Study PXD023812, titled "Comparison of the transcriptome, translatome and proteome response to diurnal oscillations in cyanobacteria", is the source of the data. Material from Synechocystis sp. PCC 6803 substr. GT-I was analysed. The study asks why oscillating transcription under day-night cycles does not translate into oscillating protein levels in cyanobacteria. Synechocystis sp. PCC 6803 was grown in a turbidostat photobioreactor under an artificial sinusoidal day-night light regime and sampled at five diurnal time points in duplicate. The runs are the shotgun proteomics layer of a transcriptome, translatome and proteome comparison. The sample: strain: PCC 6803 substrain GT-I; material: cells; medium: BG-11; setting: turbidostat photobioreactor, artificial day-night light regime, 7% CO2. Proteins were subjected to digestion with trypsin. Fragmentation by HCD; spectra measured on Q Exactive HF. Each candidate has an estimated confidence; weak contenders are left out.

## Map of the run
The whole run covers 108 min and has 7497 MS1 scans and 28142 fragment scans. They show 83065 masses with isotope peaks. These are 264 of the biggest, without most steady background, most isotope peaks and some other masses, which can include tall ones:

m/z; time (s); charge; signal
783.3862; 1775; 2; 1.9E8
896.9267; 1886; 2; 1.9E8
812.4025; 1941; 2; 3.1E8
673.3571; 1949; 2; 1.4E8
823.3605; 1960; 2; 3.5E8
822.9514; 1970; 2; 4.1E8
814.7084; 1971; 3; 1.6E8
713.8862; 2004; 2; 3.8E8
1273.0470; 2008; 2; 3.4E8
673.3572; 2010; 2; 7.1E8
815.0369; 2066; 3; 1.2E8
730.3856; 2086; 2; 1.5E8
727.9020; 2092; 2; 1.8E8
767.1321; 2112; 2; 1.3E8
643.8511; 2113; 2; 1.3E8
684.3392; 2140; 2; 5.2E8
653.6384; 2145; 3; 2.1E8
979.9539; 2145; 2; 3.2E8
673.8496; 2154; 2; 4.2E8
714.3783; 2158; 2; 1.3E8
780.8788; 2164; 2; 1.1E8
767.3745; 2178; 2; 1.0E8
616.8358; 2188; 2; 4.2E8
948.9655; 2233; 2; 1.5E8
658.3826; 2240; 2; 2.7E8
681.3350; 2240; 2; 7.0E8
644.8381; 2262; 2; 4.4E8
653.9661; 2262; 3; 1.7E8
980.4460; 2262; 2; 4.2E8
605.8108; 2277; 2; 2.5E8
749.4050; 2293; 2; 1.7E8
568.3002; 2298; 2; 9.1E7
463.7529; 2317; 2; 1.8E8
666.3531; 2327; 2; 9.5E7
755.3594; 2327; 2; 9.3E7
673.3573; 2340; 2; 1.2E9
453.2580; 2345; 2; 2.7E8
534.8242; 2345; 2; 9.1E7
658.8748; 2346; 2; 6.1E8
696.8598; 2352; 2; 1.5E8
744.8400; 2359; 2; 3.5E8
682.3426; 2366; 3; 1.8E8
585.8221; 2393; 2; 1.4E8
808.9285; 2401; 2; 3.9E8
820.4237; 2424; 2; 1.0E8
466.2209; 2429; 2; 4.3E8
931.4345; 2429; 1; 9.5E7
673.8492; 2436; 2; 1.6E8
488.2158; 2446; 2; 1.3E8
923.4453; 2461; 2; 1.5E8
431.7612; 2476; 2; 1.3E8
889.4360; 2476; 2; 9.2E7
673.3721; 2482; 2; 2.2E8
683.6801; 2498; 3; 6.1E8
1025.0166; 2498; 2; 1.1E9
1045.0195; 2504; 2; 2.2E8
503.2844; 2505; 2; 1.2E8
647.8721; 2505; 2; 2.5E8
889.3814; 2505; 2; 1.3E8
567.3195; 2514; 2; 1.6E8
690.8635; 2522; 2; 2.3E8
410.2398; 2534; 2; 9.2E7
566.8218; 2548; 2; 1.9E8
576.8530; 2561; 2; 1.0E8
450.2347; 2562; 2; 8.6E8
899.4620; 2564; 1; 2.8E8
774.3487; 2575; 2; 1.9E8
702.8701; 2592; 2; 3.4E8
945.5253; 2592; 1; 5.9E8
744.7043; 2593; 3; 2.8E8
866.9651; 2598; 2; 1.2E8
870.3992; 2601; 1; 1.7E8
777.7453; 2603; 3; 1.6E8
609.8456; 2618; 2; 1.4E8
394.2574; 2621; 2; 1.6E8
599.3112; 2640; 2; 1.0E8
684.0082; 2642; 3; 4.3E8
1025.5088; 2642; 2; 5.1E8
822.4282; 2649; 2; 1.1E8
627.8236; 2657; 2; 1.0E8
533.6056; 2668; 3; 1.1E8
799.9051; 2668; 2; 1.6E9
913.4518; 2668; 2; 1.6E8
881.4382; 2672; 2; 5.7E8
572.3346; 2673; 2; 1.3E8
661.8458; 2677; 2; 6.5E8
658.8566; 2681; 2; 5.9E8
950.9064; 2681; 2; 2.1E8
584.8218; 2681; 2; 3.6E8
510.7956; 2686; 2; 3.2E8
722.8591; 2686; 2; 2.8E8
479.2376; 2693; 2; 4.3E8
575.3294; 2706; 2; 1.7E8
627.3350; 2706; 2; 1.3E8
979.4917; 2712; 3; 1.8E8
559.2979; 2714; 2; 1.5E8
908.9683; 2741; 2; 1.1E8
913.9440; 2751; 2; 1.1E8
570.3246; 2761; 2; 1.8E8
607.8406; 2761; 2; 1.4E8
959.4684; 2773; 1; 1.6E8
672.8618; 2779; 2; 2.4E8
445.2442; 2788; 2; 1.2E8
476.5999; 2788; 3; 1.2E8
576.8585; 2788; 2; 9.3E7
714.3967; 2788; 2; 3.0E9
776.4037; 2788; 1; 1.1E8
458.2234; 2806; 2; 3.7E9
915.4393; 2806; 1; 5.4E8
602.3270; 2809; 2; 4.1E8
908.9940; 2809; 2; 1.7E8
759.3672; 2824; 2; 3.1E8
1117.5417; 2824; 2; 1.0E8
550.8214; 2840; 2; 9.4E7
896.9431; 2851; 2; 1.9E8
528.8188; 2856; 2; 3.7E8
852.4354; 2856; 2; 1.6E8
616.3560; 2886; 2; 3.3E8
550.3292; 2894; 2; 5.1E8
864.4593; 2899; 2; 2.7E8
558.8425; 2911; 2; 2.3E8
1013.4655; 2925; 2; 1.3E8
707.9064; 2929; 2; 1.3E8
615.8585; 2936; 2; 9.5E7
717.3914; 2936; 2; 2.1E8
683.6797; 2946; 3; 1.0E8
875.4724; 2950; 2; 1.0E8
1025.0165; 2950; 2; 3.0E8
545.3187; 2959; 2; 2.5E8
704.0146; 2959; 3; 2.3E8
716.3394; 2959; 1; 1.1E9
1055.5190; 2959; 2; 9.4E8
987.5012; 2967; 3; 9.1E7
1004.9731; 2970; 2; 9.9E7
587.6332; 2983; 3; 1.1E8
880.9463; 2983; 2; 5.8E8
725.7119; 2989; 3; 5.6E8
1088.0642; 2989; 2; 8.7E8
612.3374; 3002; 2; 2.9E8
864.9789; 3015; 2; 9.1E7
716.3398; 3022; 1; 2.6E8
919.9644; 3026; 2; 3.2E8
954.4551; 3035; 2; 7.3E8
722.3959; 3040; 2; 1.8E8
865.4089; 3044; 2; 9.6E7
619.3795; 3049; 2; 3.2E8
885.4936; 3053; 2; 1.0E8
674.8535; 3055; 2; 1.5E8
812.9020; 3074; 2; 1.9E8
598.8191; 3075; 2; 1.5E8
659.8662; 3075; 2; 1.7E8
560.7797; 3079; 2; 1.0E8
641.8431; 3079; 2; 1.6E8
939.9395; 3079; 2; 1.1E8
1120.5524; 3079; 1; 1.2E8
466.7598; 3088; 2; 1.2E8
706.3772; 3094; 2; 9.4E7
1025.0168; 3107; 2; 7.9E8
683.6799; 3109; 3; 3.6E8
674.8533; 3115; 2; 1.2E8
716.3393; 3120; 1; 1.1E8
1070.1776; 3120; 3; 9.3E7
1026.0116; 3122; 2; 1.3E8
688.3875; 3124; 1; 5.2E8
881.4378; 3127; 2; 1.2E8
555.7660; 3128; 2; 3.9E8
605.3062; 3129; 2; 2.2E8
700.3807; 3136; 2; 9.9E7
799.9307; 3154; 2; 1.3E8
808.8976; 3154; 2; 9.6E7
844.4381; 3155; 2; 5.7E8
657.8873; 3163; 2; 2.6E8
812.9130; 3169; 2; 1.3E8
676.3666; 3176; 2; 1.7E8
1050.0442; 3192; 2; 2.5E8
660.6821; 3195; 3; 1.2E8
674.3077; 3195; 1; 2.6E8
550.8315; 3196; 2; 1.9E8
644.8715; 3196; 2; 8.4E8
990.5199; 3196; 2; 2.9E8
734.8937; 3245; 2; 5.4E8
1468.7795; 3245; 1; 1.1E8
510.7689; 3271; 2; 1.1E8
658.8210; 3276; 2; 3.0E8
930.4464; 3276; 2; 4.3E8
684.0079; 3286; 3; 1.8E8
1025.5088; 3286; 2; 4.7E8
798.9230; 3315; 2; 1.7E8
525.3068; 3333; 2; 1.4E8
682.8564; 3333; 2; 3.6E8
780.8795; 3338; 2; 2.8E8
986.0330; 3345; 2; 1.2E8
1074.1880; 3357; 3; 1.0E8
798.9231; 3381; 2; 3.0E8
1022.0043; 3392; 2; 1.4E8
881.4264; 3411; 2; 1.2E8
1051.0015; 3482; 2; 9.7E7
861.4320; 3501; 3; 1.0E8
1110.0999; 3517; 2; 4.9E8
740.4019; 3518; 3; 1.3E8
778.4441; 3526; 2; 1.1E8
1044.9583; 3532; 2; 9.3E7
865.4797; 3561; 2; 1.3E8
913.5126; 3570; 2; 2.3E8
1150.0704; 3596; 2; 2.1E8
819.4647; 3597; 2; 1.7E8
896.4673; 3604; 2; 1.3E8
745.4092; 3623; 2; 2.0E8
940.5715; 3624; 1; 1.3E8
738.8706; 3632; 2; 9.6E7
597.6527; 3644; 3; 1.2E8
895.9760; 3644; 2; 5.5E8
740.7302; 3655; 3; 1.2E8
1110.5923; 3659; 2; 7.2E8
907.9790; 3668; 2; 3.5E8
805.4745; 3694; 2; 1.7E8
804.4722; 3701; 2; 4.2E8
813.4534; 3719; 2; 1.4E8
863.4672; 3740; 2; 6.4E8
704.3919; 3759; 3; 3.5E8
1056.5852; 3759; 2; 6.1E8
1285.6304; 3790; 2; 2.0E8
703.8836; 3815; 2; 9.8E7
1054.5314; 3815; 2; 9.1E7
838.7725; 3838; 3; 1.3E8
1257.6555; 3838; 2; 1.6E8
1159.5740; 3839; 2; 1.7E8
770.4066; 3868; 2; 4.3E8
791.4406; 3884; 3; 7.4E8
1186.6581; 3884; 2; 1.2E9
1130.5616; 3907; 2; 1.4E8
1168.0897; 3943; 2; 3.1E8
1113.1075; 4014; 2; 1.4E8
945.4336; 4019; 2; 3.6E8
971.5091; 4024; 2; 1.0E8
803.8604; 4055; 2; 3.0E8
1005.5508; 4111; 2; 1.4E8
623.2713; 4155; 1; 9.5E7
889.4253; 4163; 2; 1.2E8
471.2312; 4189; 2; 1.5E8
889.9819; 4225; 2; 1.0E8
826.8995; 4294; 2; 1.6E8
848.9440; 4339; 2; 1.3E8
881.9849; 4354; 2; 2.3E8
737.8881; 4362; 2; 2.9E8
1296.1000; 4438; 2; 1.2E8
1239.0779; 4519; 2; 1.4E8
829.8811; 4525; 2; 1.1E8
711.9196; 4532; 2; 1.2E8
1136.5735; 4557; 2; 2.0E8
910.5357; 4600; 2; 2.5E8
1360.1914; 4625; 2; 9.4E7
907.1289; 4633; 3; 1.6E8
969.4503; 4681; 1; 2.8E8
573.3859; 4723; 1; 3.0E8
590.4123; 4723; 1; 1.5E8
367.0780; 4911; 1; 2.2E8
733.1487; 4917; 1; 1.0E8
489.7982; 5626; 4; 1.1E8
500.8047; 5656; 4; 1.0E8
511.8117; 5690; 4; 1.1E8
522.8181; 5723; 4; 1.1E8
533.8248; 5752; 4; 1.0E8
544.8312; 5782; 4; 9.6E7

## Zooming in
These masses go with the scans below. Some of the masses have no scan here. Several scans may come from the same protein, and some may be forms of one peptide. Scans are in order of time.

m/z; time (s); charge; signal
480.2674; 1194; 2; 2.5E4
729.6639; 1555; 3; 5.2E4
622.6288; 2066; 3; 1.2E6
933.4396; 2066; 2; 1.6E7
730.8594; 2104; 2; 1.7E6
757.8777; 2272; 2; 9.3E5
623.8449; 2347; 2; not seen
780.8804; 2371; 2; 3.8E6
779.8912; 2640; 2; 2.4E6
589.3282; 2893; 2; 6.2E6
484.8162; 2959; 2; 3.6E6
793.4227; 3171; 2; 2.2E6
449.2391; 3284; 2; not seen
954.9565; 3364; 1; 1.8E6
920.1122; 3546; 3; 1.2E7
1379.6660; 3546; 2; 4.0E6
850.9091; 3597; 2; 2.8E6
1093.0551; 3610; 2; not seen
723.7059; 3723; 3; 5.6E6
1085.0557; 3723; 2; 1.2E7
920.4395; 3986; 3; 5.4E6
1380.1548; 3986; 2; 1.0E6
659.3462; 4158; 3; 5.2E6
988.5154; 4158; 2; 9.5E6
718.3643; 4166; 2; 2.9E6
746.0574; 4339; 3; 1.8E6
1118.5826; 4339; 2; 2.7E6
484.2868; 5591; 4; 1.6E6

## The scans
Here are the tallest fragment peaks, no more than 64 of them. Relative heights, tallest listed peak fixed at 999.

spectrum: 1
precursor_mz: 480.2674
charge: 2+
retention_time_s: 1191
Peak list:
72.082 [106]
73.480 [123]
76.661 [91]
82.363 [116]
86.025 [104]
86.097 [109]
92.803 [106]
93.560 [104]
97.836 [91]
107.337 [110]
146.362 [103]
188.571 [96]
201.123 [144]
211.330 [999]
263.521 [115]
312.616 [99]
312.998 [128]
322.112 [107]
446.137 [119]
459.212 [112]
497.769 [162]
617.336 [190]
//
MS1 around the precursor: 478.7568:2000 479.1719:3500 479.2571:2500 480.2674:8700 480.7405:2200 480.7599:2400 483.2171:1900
Best hit: none found

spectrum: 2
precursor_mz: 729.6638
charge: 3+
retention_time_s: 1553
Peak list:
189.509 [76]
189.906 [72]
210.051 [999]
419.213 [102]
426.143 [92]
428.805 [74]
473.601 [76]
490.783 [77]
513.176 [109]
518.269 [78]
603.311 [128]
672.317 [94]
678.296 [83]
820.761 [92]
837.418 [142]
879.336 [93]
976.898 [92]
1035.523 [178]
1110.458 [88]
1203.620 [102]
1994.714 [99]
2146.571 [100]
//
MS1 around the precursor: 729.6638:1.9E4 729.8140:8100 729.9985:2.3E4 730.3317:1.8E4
Best hit: [+42.0106]-MHDSPEASSPAPTPHPETTR (fairly confident)
Fragment annotation:
419.213  y7^2
426.143  b3
513.176  b4
518.269  y9^2
603.311  y5
837.418  y7
879.336  b8-H2O
1035.523  y9
1203.620  y11

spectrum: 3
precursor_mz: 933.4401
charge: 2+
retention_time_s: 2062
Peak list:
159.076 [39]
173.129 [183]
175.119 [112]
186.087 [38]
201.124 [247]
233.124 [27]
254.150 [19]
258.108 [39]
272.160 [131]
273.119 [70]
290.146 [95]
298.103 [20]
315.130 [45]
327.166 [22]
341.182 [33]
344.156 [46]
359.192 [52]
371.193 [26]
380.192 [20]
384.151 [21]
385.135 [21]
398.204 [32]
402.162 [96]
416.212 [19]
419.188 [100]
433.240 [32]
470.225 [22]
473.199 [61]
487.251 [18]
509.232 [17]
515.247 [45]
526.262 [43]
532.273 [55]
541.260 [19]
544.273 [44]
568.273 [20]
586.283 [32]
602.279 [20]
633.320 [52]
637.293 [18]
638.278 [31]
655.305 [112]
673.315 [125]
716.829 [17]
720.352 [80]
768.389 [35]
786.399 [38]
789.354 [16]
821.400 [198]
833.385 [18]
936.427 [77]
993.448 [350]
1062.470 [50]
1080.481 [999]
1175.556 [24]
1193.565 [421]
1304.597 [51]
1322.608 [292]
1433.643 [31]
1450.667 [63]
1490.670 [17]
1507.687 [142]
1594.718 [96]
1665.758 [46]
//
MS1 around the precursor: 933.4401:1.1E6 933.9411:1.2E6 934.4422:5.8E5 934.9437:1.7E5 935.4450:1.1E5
Best hit: SLASGQEISGDTSTLEDR (confident)
Fragment annotation:
159.076  internal-AS
173.129  a2
175.119  y1
186.087  internal-GQ
201.124  b2
254.150  b3-H2O
258.108  internal-QE
272.160  b3
273.119  y2-NH3
290.146  y2
315.130  internal-GQE
341.182  b4-H2O
344.156  internal-ASGQ
359.192  b4
371.193  internal-QEI
398.204  b5-H2O
402.162  y3-NH3
416.212  b5
419.188  y3
515.247  y4-NH3
526.262  b6-H2O
532.273  y4
544.273  b6
633.320  y5
655.305  b7-H2O
673.315  b7
716.829  y13-H2O^2
720.352  y6
768.389  b8-H2O
786.399  b8
789.354  y15-NH3^2
821.400  y7
833.385  y16^2
936.427  y8
993.448  y9
1062.470  y10-H2O
1080.481  y10
1175.556  y11-H2O
1193.565  y11
1304.597  y12-H2O
1322.608  y12
1433.643  y13-NH3
1450.667  y13
1490.670  y14-NH3
1507.687  y14
1594.718  y15
1665.758  y16

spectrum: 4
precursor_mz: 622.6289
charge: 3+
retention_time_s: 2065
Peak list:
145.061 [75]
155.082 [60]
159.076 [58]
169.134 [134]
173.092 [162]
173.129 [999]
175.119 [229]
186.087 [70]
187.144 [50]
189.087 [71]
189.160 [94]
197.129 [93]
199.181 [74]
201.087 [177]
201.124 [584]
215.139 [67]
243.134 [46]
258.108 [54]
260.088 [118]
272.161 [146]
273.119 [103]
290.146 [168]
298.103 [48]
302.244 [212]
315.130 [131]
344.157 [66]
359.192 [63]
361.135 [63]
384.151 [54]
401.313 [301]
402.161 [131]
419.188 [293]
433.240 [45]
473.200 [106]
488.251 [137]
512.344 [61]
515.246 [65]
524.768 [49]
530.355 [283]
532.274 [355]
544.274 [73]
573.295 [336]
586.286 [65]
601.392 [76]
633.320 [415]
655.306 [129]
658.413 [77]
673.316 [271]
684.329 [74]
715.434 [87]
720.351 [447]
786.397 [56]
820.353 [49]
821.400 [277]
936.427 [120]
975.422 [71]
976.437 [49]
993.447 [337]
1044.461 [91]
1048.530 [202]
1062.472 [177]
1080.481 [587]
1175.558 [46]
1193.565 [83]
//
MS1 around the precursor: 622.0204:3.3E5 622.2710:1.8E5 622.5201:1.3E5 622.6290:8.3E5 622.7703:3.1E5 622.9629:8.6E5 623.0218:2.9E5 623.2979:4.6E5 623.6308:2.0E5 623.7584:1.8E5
The same neutral mass as scan 3, at another charge and at about the same time. Shared peaks include that scan's y4, y5, y6, y7, y8, y9, y10 and y11.
Best hit: SLASGQEISGDTSTLEDR (confident)
Fragment annotation:
145.061  internal-SG
159.076  internal-AS
173.129  a2
175.119  y1
186.087  internal-GQ
187.144  internal-TL-CO
189.087  internal-TS
197.129  internal-TL-H2O
201.124  b2
215.139  internal-TL
243.134  internal-EI
258.108  internal-QE
260.088  internal-SGD
272.161  b3
273.119  y2-NH3
290.146  y2
315.130  internal-GQE
344.157  internal-ASGQ
359.192  b4
361.135  internal-SGDT
402.161  y3-NH3
419.188  y3
515.246  y4-NH3
532.274  y4
544.274  b6
633.320  y5
655.306  b7-H2O
673.316  b7
720.351  y6
786.397  b8
821.400  y7
936.427  y8
993.447  y9
1062.472  y10-H2O
1080.481  y10
1175.558  y11-H2O
1193.565  y11

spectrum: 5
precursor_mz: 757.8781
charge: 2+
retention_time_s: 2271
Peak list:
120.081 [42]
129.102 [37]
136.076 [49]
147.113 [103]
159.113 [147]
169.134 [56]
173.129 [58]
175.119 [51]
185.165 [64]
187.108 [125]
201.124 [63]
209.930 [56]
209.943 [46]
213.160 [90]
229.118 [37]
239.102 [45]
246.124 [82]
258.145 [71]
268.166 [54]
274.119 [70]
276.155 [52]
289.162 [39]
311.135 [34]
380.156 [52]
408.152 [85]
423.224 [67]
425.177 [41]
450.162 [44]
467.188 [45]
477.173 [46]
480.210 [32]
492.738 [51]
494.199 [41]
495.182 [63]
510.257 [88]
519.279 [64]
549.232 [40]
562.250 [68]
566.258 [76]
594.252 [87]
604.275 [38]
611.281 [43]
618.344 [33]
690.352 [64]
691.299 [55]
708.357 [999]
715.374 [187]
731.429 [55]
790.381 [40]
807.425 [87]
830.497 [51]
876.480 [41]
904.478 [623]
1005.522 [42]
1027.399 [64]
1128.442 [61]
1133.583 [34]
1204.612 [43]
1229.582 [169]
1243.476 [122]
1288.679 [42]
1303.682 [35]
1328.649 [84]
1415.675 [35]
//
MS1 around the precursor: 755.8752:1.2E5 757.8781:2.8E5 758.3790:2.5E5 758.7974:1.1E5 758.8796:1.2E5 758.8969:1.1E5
Best hit: VSVD[-18.0106]NNPVPTSFEK (fairly confident)
Fragment annotation:
120.081  F immonium
129.102  y1-H2O
147.113  y1
159.113  a2
187.108  b2
258.145  y2-H2O
268.166  b3-H2O
276.155  y2
311.135  internal-VD[-18.0106]N
423.224  y3
425.177  internal-VD[-18.0106]NN
480.210  b5-NH3
510.257  y4
562.250  internal-PTSFE
594.252  b6-NH3
611.281  b6
690.352  y6-H2O
691.299  b7-NH3
708.357  y6
790.381  b8-NH3
807.425  y7
904.478  y8
1229.582  y11
1328.649  y12
1415.675  y13

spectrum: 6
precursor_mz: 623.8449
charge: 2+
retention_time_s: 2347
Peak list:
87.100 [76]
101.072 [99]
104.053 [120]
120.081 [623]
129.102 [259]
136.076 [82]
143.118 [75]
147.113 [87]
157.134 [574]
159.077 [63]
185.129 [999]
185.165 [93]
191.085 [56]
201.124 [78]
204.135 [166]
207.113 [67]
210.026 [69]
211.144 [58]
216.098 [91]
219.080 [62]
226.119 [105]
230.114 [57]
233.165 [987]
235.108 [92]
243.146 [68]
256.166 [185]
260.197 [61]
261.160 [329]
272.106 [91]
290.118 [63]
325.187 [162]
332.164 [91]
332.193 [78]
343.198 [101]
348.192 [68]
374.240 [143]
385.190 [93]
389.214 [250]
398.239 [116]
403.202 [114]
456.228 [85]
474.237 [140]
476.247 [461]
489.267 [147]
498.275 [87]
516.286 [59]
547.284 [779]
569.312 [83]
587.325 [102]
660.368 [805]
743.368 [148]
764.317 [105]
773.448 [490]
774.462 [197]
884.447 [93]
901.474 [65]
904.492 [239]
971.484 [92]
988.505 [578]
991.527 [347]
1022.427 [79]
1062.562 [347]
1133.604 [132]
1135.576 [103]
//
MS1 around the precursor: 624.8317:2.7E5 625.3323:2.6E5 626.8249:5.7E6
Best hit: LAASMLIASGQGK (confident)
Fragment annotation:
101.072  Q immonium
104.053  M immonium
129.102  y1-H2O
147.113  y1
157.134  a2
159.077  internal-AS
185.129  b2
191.085  internal-SM-CO
204.135  y2
216.098  internal-ASG
219.080  internal-SM
230.114  internal-AAS
256.166  b3
272.106  internal-ASM-H2O
290.118  internal-ASM
325.187  b4-H2O
332.164  internal-SML
332.193  y3
343.198  b4
389.214  y4
403.202  internal-ASML
456.228  b5-H2O
474.237  b5
476.247  y5
547.284  y6
569.312  b6-H2O
587.325  b6
660.368  y7
773.448  y8
904.492  y9
991.527  y10
1062.562  y11
1133.604  y12

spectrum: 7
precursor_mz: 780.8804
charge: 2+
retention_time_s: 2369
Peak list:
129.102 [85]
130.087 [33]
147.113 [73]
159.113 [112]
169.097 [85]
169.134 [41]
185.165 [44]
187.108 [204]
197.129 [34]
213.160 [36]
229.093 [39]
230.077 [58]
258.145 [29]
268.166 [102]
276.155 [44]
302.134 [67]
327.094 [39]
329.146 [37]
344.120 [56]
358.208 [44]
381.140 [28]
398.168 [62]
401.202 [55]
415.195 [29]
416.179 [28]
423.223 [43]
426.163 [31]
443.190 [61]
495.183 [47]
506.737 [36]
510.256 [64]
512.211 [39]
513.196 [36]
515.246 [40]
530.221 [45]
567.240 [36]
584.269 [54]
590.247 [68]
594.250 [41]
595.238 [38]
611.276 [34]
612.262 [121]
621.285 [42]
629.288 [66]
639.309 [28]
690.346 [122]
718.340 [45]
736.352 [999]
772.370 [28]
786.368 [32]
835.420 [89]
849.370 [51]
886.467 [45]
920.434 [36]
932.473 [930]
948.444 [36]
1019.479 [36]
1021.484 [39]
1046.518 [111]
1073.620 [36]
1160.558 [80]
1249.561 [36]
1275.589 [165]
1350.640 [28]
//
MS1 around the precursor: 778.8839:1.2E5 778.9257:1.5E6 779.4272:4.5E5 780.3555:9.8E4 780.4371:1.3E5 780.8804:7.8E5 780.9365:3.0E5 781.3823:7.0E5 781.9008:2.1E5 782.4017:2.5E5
Against scan 5, the neutral mass is about 46.00 Da heavier. The peaks in common include that scan's b2, y1, y2, y3 and y4. Shifted by that mass: scan 5's y11 to 1275.589.
Best hit: VSVDNNPVPT[+27.9949]SFEK (fairly confident)
Fragment annotation:
129.102  y1-H2O
130.087  y1-NH3
147.113  y1
159.113  a2
169.097  b2-H2O
169.134  internal-PV-CO
187.108  b2
197.129  internal-PV
229.093  internal-NN
230.077  internal-DN
258.145  y2-H2O
268.166  b3-H2O
276.155  y2
302.134  internal-SVD
329.146  internal-VDN
344.120  internal-DNN
401.202  b4
416.179  internal-SVDN
423.223  y3
443.190  internal-VDNN
510.256  y4
515.246  b5
590.247  internal-PT[+27.9949]SFE
611.276  b6-H2O
612.262  b6-NH3
621.285  y5-H2O
629.288  b6
718.340  y6-H2O
736.352  y6
772.370  precursor-NH3^2
835.420  y7
932.473  y8
1046.518  y9
1160.558  y10
1275.589  y11

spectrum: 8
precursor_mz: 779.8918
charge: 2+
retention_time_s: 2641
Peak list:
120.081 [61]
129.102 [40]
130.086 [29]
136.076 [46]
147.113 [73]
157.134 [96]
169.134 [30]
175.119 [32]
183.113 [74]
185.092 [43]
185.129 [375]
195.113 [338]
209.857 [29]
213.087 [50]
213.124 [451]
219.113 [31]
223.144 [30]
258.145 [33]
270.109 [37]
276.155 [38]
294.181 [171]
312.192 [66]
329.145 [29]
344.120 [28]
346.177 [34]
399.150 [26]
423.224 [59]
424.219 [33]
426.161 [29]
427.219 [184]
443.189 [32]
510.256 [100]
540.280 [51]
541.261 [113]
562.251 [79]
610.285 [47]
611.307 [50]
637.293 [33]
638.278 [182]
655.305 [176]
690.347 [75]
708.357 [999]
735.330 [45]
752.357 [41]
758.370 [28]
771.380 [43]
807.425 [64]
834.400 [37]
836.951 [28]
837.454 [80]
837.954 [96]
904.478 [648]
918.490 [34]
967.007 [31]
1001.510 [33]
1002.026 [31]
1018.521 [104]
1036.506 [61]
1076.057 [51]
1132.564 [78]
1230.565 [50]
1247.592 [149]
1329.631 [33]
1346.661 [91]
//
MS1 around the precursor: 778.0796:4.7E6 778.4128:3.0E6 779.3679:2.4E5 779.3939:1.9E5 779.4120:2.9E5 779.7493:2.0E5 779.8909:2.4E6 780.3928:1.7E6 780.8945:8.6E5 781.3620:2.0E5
Compared with scan 7, the neutral mass is about 1.98 Da lighter. The peaks in common include scan 7's y1, y2, y3 and y4.
Best hit: [+26.0157]-VSVDNNPVPTSFEK (leaning)
Fragment annotation:
120.081  F immonium
129.102  y1-H2O
130.086  y1-NH3
147.113  y1
185.129  a2
195.113  b2-H2O
213.124  b2
258.145  y2-H2O
276.155  y2
294.181  b3-H2O
312.192  b3
329.145  internal-VDN
344.120  internal-DNN
423.224  y3
427.219  b4
443.189  internal-VDNN
510.256  y4
541.261  b5
562.251  internal-PTSFE
611.307  y5
637.293  b6-H2O
638.278  b6-NH3
655.305  b6
690.347  y6-H2O
708.357  y6
735.330  b7-NH3
752.357  b7
771.380  precursor-NH3^2
807.425  y7
834.400  b8-NH3
904.478  y8
1018.521  y9
1132.564  y10
1230.565  y11-NH3
1247.592  y11
1329.631  y12-NH3
1346.661  y12

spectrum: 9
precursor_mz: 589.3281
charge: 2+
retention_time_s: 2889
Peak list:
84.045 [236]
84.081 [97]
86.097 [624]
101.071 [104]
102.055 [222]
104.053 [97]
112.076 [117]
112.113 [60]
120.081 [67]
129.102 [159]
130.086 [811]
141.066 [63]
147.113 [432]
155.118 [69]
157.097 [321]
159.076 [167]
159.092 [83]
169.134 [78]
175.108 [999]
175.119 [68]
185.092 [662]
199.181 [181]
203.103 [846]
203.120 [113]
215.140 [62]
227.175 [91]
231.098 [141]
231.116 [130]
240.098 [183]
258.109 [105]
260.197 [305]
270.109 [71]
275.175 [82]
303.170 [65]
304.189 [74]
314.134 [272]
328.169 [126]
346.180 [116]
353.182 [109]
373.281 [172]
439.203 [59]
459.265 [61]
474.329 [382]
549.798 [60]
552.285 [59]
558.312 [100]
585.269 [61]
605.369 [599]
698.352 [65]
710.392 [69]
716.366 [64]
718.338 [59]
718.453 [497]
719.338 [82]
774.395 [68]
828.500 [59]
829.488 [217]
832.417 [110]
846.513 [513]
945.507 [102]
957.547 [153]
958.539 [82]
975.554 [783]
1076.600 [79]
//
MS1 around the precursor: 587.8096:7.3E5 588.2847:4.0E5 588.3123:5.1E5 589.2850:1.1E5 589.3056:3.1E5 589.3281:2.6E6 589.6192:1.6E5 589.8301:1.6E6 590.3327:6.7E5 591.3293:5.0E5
Best hit: TTEQLMTLLK (confident)
Fragment annotation:
84.045  E-H2O immonium
84.081  K-NH3 immonium
86.097  L/I immonium
101.071  Q immonium
102.055  E immonium
104.053  M immonium
129.102  y1-H2O
130.086  y1-NH3
147.113  y1
175.108  a2
185.092  b2-H2O
199.181  internal-LL-CO
203.103  b2
215.140  internal-TL
227.175  internal-LL
231.098  internal-TE
240.098  internal-EQ-H2O
258.109  internal-EQ
260.197  y2
314.134  b3-H2O
328.169  internal-LMT-H2O
346.180  internal-LMT
373.281  y3
459.265  internal-LMTL
474.329  y4
605.369  y5
718.453  y6
828.500  y7-H2O
829.488  y7-NH3
846.513  y7
957.547  y8-H2O
975.554  y8
1076.600  y9

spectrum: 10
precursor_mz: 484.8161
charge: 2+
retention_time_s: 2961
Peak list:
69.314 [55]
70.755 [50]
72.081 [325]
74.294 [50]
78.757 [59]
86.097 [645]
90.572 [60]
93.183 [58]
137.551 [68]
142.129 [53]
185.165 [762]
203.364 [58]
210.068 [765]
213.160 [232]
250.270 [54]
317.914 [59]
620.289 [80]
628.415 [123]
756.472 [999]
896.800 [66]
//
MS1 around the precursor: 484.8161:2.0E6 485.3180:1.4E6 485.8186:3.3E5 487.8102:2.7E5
Best hit: LVVEPKRK (tentative)
Fragment annotation:
72.081  V immonium
86.097  L/I immonium
185.165  a2
213.160  b2
756.472  y6

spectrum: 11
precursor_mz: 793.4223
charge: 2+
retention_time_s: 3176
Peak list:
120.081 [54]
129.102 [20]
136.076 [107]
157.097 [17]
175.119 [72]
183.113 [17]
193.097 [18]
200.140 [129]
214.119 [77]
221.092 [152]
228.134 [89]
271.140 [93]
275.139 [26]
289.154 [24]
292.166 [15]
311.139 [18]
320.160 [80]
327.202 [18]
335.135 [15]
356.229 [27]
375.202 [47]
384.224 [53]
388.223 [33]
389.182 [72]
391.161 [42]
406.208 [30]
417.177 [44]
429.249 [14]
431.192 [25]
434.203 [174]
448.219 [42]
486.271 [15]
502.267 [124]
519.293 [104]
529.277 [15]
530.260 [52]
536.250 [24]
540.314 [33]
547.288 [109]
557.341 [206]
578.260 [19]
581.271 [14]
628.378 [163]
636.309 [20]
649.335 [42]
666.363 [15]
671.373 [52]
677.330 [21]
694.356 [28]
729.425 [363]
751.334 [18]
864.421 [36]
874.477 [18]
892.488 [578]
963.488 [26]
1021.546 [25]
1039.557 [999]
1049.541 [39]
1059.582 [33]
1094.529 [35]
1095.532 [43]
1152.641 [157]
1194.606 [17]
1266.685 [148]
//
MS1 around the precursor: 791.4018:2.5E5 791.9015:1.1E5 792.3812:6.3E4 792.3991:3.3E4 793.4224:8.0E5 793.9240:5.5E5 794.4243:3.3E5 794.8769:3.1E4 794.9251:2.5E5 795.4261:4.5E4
Best hit: YGVNIFYTAPTAIR (confident)
Fragment annotation:
120.081  F immonium
129.102  internal-GV-CO
136.076  Y immonium
157.097  internal-GV
175.119  y1
193.097  a2
200.140  internal-NI-CO
214.119  internal-VN
221.092  b2
228.134  internal-NI
271.140  internal-GVN
292.166  a3
311.139  internal-FY
320.160  b3
327.202  internal-VNI
375.202  internal-NIF
384.224  internal-GVNI
406.208  a4
417.177  b4-NH3
434.203  b4
519.293  a5
529.277  b5-H2O
530.260  b5-NH3
540.314  y5-NH3
547.288  b5
557.341  y5
628.378  y6
666.363  a6
677.330  b6-NH3
694.356  b6
729.425  y7
874.477  y8-H2O
892.488  y8
1021.546  y9-H2O
1039.557  y9
1152.641  y10
1266.685  y11

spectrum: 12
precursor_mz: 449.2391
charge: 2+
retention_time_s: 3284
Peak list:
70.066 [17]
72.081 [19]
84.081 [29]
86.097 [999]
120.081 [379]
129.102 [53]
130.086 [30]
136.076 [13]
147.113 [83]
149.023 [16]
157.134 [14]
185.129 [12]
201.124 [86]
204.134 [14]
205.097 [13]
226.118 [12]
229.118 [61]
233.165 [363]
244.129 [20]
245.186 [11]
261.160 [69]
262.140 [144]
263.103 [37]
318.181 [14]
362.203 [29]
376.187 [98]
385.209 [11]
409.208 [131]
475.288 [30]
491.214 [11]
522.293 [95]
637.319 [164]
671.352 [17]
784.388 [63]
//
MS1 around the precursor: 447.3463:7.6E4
Best hit: LFDLFDK (confident)
Fragment annotation:
84.081  K-NH3 immonium
86.097  L/I immonium
120.081  F immonium
129.102  y1-H2O
130.086  y1-NH3
147.113  y1
201.124  internal-DL-CO
229.118  internal-DL
233.165  a2
244.129  y2-H2O
261.160  b2
262.140  y2
263.103  internal-FD
376.187  b3
409.208  y3
491.214  internal-DLFD
522.293  y4
637.319  y5
784.388  y6

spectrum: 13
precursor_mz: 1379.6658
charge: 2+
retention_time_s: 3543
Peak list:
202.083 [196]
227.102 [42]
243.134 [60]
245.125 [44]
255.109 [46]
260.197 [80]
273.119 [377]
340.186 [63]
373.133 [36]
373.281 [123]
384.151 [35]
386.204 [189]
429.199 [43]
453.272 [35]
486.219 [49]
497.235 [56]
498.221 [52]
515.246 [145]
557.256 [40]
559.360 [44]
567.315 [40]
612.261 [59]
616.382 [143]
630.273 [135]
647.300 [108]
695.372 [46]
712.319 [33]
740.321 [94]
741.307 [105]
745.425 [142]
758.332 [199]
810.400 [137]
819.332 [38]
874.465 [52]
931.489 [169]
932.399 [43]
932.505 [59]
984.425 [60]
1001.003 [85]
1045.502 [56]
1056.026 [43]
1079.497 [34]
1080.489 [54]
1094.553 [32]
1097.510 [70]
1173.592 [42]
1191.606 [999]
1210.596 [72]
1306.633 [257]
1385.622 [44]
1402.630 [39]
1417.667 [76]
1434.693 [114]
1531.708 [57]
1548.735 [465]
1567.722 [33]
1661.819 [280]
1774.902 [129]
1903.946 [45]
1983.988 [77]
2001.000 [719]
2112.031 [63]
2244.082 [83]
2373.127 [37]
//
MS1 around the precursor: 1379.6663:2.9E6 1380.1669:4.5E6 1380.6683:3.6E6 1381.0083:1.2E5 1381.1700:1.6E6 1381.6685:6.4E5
Best hit: NSALEDQPELLNQDPYGEEGWLIK (confident)
Fragment annotation:
202.083  b2
227.102  internal-PE
243.134  internal-LE
245.125  a3
255.109  b3-H2O
260.197  y2
273.119  b3
340.186  internal-PEL
373.133  internal-EDQ
373.281  y3
386.204  b4
429.199  internal-ALED
453.272  internal-PELL
486.219  internal-LEDQ
497.235  b5-H2O
498.221  b5-NH3
515.246  b5
559.360  y4
567.315  internal-PELLN
612.261  b6-H2O
616.382  y5
630.273  b6
695.372  internal-PELLNQ
740.321  b7-H2O
741.307  b7-NH3
745.425  y6
758.332  b7
874.465  y7
931.489  y8
984.425  b9
1001.003  y17^2
1056.026  y18-H2O^2
1079.497  b10-H2O
1080.489  b10-NH3
1094.553  y9
1097.510  b10
1173.592  y10-H2O
1191.606  y10
1210.596  b11
1306.633  y11
1417.667  y12-NH3
1434.693  y12
1531.708  y13-NH3
1548.735  y13
1567.722  b14
1661.819  y14
1774.902  y15
1903.946  y16
1983.988  y17-NH3
2001.000  y17
2112.031  y18-NH3
2244.082  y19
2373.127  y20

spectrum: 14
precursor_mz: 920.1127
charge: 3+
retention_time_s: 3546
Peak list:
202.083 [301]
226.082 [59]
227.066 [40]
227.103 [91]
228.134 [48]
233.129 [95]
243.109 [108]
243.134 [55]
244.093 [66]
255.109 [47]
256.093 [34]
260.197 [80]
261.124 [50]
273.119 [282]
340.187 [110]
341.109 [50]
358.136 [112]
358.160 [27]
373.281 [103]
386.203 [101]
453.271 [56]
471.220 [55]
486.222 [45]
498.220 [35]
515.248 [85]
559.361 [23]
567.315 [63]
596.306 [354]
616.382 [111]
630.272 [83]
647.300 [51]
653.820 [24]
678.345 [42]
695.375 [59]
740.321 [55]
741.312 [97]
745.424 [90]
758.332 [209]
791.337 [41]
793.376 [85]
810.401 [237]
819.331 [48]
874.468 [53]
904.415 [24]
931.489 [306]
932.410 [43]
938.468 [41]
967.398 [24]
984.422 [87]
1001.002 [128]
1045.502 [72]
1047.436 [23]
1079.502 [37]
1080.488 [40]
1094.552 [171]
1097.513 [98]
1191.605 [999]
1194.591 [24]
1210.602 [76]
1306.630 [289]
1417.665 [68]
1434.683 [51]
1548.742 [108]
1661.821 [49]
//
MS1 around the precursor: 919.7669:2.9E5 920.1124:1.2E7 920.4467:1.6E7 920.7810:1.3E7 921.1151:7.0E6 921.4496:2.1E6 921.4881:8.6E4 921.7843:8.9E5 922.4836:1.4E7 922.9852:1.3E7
Same neutral mass as scan 13, at another charge and at about the same time. Shared peaks include scan 13's y8, y9, y10, y11, y12, y13, y14 and y17^2.
Best hit: NSALEDQPELLNQDPYGEEGWLIK (confident)
Fragment annotation:
202.083  b2
227.103  internal-PE
228.134  internal-LN
233.129  internal-PY-CO
243.109  internal-NQ
243.134  internal-LE
244.093  internal-DQ
255.109  b3-H2O
256.093  b3-NH3
260.197  y2
261.124  internal-PY
273.119  b3
340.187  internal-PEL
358.136  internal-NQD
358.160  internal-LED
373.281  y3
386.203  b4
453.271  internal-PELL
471.220  internal-LNQD
486.222  internal-LEDQ
498.220  b5-NH3
515.248  b5
559.361  y4
567.315  internal-PELLN
596.306  y10^2
616.382  y5
630.272  b6
653.820  y11^2
695.375  internal-PELLNQ
740.321  b7-H2O
741.312  b7-NH3
745.424  y6
758.332  b7
874.468  y7
931.489  y8
967.398  b9-NH3
984.422  b9
1001.002  y17^2
1079.502  b10-H2O
1080.488  b10-NH3
1094.552  y9
1097.513  b10
1191.605  y10
1210.602  b11
1306.630  y11
1417.665  y12-NH3
1434.683  y12
1548.742  y13
1661.821  y14

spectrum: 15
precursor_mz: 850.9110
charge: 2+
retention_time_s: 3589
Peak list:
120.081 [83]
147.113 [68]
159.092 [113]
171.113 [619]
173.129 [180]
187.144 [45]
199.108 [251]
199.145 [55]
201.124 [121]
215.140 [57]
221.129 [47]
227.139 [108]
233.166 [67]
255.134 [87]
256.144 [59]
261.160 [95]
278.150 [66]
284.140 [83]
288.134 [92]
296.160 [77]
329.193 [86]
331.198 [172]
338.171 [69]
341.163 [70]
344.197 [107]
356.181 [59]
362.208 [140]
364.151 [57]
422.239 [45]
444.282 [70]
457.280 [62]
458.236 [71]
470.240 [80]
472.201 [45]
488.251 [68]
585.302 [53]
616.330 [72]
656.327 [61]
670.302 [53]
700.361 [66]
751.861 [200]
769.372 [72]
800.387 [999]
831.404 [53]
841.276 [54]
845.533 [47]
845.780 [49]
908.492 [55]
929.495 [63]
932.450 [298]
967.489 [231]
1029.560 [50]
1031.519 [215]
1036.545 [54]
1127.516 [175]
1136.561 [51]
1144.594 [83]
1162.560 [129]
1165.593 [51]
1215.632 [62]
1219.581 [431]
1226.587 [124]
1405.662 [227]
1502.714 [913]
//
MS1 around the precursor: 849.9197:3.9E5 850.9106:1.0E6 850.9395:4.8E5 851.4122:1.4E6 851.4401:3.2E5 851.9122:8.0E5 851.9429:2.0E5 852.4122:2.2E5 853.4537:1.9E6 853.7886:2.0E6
Best hit: TPPWGMVTMLEEGPR (confident)
Fragment annotation:
159.092  W immonium
171.113  a2
173.129  internal-VT-CO
199.108  b2
201.124  internal-VT
256.144  internal-PW-CO
278.150  b3-H2O
284.140  internal-PW
296.160  b3
329.193  y3
341.163  internal-PWG
458.236  y4
472.201  internal-PWGM
670.302  b6
700.361  y6
751.861  y13^2
769.372  b7
800.387  y14^2
831.404  y7
932.450  y8
1031.519  y9
1162.560  y10
1219.581  y11
1405.662  y12
1502.714  y13
Probably mixed in: LFTIVC[+57.0215]PDVAYFGAK, charge 2, m/z 850.94; its peaks: y1 147.113, b2 261.160, b3 362.208, y4 422.239, y5 585.302, y9 967.489, y10 1127.516, y11 1226.587

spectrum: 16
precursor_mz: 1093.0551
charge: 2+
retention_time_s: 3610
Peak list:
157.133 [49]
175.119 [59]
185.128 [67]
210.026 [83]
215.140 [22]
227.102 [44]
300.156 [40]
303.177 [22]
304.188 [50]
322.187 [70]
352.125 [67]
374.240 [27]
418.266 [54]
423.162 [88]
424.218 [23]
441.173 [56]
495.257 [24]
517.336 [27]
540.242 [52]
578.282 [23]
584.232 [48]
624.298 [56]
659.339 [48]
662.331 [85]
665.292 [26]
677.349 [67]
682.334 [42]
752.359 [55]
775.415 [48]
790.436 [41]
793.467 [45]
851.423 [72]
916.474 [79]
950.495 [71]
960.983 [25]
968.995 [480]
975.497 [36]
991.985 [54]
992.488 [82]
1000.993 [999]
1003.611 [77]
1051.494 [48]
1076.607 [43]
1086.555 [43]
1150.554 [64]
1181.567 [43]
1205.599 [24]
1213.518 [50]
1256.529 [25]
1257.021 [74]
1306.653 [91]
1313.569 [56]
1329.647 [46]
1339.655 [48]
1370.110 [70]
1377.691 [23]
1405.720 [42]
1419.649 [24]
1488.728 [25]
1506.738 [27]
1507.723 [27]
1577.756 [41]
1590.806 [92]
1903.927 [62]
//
Best hit: ALPPTQAEQVVM[+15.9949]EIC[+57.0215]QNLK (confident)
Fragment annotation:
157.133  a2
185.128  b2
374.240  y3
424.218  internal-PPTQ
495.257  internal-PPTQA
624.298  internal-PPTQAE
662.331  y5
775.415  y6
968.995  y17-CH4SO^2
991.985  y17-H2O^2
992.488  y17-NH3^2
1000.993  y17^2
1051.494  y8
1086.555  y9-CH4SO
1150.554  y9
1377.691  y11
1488.728  y12-H2O
1506.738  y12
1577.756  y13
1903.927  y16

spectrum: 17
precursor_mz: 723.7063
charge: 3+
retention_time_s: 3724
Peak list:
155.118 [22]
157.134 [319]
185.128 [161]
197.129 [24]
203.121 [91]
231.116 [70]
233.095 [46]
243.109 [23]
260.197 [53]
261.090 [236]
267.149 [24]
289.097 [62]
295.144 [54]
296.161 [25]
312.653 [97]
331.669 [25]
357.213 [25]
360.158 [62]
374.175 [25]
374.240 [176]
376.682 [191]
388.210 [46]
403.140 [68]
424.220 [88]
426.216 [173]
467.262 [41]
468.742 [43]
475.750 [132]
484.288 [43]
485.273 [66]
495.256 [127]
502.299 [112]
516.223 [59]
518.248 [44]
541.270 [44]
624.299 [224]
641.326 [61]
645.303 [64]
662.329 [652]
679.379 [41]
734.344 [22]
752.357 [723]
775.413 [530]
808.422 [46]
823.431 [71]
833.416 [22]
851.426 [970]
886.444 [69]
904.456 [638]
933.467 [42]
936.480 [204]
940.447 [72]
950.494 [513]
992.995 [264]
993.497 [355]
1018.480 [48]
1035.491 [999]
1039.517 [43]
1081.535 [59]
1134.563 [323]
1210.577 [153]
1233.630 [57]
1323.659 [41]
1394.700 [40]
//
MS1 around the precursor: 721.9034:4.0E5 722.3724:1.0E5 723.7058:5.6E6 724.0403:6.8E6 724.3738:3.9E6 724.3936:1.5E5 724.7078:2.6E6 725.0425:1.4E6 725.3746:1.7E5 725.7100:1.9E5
Relative to scan 16, the neutral mass is about 16.00 Da lighter. Shared peaks include that scan's b2, y3, y5 and y6. Shifted by that mass, divided by the ion's charge: scan 16's y8 to 1035.491, y9 to 1134.563, y17^2 to 992.995.
Best hit: ALPPTQAEQVVMEIC[+57.0215]QNLK (confident)
Fragment annotation:
157.134  a2
185.128  b2
203.121  internal-VM-CO
231.116  internal-VM
233.095  internal-ME-CO
243.109  internal-QN
260.197  y2
261.090  internal-ME
289.097  internal-C[+57.0215]Q
296.161  internal-PPT
331.669  y5^2
357.213  y3-NH3
360.158  internal-VME
374.175  internal-MEI
374.240  y3
388.210  y6^2
403.140  internal-C[+57.0215]QN
424.220  internal-PPTQ
484.288  y4-H2O
485.273  y4-NH3
495.256  internal-PPTQA
502.299  y4
516.223  internal-IC[+57.0215]QN
518.248  y8^2
624.299  internal-PPTQAE
645.303  y5-NH3
662.329  y5
679.379  b7
775.413  y6
808.422  b8
886.444  y7-H2O
904.456  y7
936.480  b9
992.995  y17^2
993.497  y17^2 isotope
1035.491  y8
1134.563  y9
1233.630  y10
1394.700  b13

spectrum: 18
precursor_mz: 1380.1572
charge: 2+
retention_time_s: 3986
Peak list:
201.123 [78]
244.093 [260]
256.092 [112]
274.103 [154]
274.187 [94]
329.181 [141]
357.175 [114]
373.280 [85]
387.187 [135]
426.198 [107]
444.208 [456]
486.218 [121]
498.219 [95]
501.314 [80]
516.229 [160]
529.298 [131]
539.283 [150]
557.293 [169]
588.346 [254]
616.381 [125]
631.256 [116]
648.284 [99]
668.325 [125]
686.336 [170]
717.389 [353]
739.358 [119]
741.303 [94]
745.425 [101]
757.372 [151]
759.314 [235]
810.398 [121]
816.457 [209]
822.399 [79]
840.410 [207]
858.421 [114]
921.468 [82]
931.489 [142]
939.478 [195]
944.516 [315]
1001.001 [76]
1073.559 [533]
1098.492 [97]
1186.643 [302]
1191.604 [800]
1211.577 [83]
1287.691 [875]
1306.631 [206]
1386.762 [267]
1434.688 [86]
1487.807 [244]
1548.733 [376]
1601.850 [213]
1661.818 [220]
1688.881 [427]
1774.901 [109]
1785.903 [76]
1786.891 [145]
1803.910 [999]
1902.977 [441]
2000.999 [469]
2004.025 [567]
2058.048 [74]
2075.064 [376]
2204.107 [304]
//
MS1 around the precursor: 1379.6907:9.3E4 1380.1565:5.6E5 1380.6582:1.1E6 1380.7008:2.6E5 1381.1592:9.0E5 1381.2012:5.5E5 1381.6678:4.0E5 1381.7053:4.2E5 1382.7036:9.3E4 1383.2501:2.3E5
Compared with scan 13, the neutral mass is about 0.98 Da heavier. Recurring here: that scan's y10, y11, y12, y13, y14, y15, y17 and y17^2. Moved by the same mass: scan 13's b3 to 274.103, b4 to 387.187, b5 to 516.229, b6 to 631.256, b7 to 759.314.
Best hit: N[+0.9840]SALEDQPELLNQDPYGEEGWLIK (fairly confident)
Fragment annotation:
256.092  b3-H2O
274.103  b3
373.280  y3
387.187  b4
486.218  internal-LEDQ
498.219  b5-H2O
516.229  b5
616.381  y5
631.256  b6
741.303  b7-H2O
745.425  y6
759.314  b7
822.399  y14-H2O^2
931.489  y8
1001.001  y17^2
1098.492  b10
1191.604  y10
1211.577  b11
1306.631  y11
1434.688  y12
1548.733  y13
1661.818  y14
1774.901  y15
2000.999  y17

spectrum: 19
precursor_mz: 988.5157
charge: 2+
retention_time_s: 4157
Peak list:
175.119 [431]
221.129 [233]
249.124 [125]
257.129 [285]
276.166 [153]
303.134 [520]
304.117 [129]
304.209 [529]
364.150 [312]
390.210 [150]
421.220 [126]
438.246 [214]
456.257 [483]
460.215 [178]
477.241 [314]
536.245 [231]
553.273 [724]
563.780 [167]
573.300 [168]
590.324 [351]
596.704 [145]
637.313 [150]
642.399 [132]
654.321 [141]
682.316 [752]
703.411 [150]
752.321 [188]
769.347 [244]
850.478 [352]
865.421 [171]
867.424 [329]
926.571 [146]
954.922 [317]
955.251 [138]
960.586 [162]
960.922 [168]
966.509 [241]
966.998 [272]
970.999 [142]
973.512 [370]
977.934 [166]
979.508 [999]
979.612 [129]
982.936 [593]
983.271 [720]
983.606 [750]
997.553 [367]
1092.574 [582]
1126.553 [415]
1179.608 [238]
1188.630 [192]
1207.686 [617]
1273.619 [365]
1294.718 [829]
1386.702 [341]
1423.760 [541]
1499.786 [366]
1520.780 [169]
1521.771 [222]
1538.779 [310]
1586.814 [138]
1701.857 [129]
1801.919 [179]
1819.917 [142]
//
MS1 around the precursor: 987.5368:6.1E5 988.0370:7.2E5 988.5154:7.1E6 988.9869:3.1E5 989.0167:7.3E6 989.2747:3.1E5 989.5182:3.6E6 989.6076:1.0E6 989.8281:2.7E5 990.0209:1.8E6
Best hit: [-17.0265]-QGLRDESPIFFILSNTR (confident)
Fragment annotation:
175.119  y1
276.166  y2
390.210  y3
421.220  b4-NH3
438.246  b4
460.215  y4-NH3
477.241  y4
536.245  b5-NH3
553.273  b5
563.780  b10^2
573.300  y5-NH3
590.324  y5
637.313  b11^2
654.321  a6
682.316  b6
703.411  y6
752.321  b7-NH3
769.347  b7
850.478  y7
979.508  precursor-H2O^2
997.553  y8
1126.553  b10
1207.686  y10
1273.619  b11
1294.718  y11
1386.702  b12
1423.760  y12
1499.786  b13
1520.780  y13-H2O
1521.771  y13-NH3
1538.779  y13
1586.814  b14
1801.919  b16

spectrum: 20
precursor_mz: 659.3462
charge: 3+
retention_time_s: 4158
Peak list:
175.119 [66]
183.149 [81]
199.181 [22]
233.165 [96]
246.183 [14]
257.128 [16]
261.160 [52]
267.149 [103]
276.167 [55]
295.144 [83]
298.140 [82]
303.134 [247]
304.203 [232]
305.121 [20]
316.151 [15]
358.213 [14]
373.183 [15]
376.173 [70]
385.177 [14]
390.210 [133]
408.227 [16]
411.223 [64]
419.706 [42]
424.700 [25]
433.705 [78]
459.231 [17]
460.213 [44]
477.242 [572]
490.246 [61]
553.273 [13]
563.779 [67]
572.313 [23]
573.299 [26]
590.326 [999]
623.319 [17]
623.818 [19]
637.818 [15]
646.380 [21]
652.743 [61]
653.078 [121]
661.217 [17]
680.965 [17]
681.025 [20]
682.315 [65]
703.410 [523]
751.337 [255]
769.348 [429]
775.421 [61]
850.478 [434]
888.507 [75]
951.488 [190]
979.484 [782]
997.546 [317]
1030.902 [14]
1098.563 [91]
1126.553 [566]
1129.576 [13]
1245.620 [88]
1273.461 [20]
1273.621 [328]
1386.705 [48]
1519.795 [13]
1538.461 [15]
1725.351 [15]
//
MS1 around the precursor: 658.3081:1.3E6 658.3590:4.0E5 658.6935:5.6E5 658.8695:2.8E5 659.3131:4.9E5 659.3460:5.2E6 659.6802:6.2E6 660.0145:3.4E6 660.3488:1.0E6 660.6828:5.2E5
Same neutral mass as scan 19, in a different charge state and at about the same time. Shared peaks include that scan's y1, y2, y3, y4, y5, y6, y7 and y8.
Best hit: [-17.0265]-QGLRDESPIFFILSNTR (confident)
Fragment annotation:
175.119  y1
233.165  internal-IF-CO
261.160  internal-IF
267.149  internal-FF-CO
276.167  y2
295.144  internal-FF
358.213  internal-PIF
373.183  y3-NH3
376.173  b7-H2O^2
385.177  b7^2
390.210  y3
408.227  internal-IFF
424.700  b8-H2O^2
433.705  b8^2
459.231  y4-H2O
460.213  y4-NH3
477.242  y4
490.246  b9^2
553.273  b5
563.779  b10^2
572.313  y5-H2O
573.299  y5-NH3
590.326  y5
682.315  b6
703.410  y6
751.337  b7-H2O
769.348  b7
850.478  y7
951.488  a9
979.484  b9
997.546  y8
1098.563  a10
1126.553  b10
1245.620  a11
1273.621  b11
1386.705  b12

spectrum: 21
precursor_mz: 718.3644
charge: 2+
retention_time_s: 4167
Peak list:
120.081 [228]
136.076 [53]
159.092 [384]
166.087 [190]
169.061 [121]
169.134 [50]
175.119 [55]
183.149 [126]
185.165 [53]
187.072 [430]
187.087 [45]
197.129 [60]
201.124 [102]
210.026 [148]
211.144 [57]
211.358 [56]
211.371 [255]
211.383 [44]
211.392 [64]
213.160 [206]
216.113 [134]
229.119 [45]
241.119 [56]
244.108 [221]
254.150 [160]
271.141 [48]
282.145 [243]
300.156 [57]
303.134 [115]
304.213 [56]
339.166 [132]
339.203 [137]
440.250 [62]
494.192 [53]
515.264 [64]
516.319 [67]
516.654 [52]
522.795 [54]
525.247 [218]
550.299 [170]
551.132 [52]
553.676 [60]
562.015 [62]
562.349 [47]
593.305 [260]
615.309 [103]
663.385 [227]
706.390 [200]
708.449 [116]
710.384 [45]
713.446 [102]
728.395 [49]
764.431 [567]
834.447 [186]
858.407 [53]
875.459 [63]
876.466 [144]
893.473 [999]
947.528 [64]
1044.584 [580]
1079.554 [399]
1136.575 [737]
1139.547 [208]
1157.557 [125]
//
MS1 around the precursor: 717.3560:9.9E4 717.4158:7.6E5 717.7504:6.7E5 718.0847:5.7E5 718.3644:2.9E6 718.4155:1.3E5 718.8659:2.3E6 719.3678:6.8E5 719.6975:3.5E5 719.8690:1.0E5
Best hit: EGLGWETLRDLF (confident)
Fragment annotation:
120.081  F immonium
159.092  W immonium
166.087  y1
169.061  b2-H2O
187.072  b2
201.124  internal-DL-CO
216.113  internal-GW-CO
229.119  internal-DL
244.108  internal-GW
282.145  b3-H2O
300.156  b3
339.166  b4-H2O
525.247  b5-H2O
550.299  y4
663.385  y5
764.431  y6
875.459  y7-H2O
893.473  y7
1079.554  y8
1136.575  y9
1139.547  b10-H2O
1157.557  b10

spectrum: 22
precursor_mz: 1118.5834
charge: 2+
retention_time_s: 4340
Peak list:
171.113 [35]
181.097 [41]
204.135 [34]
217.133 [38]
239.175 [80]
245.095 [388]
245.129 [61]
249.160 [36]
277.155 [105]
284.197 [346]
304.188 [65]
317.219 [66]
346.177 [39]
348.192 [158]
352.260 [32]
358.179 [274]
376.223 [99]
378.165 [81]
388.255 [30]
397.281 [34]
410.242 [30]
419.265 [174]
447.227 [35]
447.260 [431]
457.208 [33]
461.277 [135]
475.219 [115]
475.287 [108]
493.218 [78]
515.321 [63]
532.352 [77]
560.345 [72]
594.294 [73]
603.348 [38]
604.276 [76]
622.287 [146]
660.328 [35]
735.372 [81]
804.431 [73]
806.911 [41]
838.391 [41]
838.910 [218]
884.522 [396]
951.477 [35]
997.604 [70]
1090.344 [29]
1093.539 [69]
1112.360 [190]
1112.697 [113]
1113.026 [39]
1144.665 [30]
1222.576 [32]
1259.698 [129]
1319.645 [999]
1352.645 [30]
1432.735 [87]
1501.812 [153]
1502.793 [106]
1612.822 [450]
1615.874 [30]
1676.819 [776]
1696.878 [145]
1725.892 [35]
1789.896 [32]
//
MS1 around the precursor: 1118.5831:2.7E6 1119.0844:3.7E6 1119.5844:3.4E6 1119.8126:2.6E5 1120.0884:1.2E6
Best hit: VAIYLPM[+15.9949]IPEAAITMLAC[+57.0215]SR (confident)
Fragment annotation:
171.113  b2
245.095  internal-PM[+15.9949]
249.160  internal-IY-CO
277.155  internal-IY
284.197  b3
348.192  internal-AIY
358.179  internal-LPM[+15.9949]
419.265  a4
447.260  b4
461.277  internal-AIYL
493.218  y4
532.352  a5
560.345  b5
660.328  y12^2
804.431  b7
806.911  y15-CH4SO^2
838.391  y7
838.910  y15^2
951.477  y8
1319.645  y12
1432.735  y13
1612.822  y15-CH4SO
1676.819  y15
1725.892  y16-CH4SO
1789.896  y16
Probably mixed in: PFTEFINQDFLPALQSALGK, charge 2, m/z 1118.59; its peaks: y2 204.135, b2 245.129, y3 317.219, b3 346.177, y4 388.255, b4 475.219, y5 475.287, y6 603.348, b5 622.287, b6 735.372, y9 884.522, y10 997.604, y12 1259.698, b11 1352.645

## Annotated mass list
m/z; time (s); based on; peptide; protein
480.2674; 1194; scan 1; no label; -
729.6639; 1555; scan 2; [+42.0106]-MHDSPEASSPAPTPHPETTR; manA
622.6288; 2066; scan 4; SLASGQEISGDTSTLEDR; acsA
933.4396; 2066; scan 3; SLASGQEISGDTSTLEDR; acsA
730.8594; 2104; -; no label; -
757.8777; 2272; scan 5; VSVD[-18.0106]NNPVPTSFEK; psaA
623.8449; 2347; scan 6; LAASMLIASGQGK; Slr1342 protein (P74079)
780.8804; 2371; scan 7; VSVDNNPVPT[+27.9949]SFEK; psaA
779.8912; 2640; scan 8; [+26.0157]-VSVDNNPVPTSFEK (uncertain); psaA, if the peptide is right
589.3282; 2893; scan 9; TTEQLMTLLK; Slr1342 protein (P74079)
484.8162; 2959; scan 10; LVVEPKRK (uncertain); Sll0216 protein (P72724), if the peptide is right
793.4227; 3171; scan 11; YGVNIFYTAPTAIR; acsA
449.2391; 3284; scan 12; LFDLFDK; Sll0216 protein (P72724)
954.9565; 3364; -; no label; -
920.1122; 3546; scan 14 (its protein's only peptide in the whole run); NSALEDQPELLNQDPYGEEGWLIK; gcvH (rests on one peptide)
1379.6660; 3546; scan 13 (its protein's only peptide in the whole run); NSALEDQPELLNQDPYGEEGWLIK; gcvH (rests on one peptide)
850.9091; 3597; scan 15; TPPWGMVTMLEEGPR; manA
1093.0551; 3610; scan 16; ALPPTQAEQVVM[+15.9949]EIC[+57.0215]QNLK; Slr1342 protein (P74079)
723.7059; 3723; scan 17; ALPPTQAEQVVMEIC[+57.0215]QNLK; Slr1342 protein (P74079)
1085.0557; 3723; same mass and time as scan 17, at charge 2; ALPPTQAEQVVMEIC[+57.0215]QNLK; Slr1342 protein (P74079)
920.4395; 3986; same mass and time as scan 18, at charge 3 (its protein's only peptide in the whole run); N[+0.9840]SALEDQPELLNQDPYGEEGWLIK; gcvH (rests on one peptide)
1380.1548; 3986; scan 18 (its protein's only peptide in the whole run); N[+0.9840]SALEDQPELLNQDPYGEEGWLIK; gcvH (rests on one peptide)
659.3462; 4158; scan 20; [-17.0265]-QGLRDESPIFFILSNTR; Slr1342 protein (P74079)
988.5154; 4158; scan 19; [-17.0265]-QGLRDESPIFFILSNTR; Slr1342 protein (P74079)
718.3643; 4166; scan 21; EGLGWETLRDLF; Sll0216 protein (P72724)
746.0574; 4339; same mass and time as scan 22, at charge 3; VAIYLPM[+15.9949]IPEAAITMLAC[+57.0215]SR; acsA
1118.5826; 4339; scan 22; VAIYLPM[+15.9949]IPEAAITMLAC[+57.0215]SR; acsA
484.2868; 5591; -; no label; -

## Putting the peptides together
- Scans 2 and 15: 2 peptides of Mannose-6-phosphate isomerase (manA, P73377). These scans cover residues 1-35 of its 129 residues.
- Scans 3, 4, 11 and 22: 3 peptides of Acetyl-coenzyme A synthetase (acsA, Q55404). These scans cover residues 141-160, 354-367 and 627-644 of its 653 residues.
- Scans 6, 9, 16, 17, 19 and 20: 4 peptides of Slr1342 protein (slr1342, P74079). These scans cover residues 36-71, 218-230 and 278-287 of its 445 residues.
- Scans 12 and 21: 2 peptides of Sll0216 protein (sll0216, P72724). These scans cover residues 161-167 and 199-210 of its 210 residues. Scan 10 may belong here too.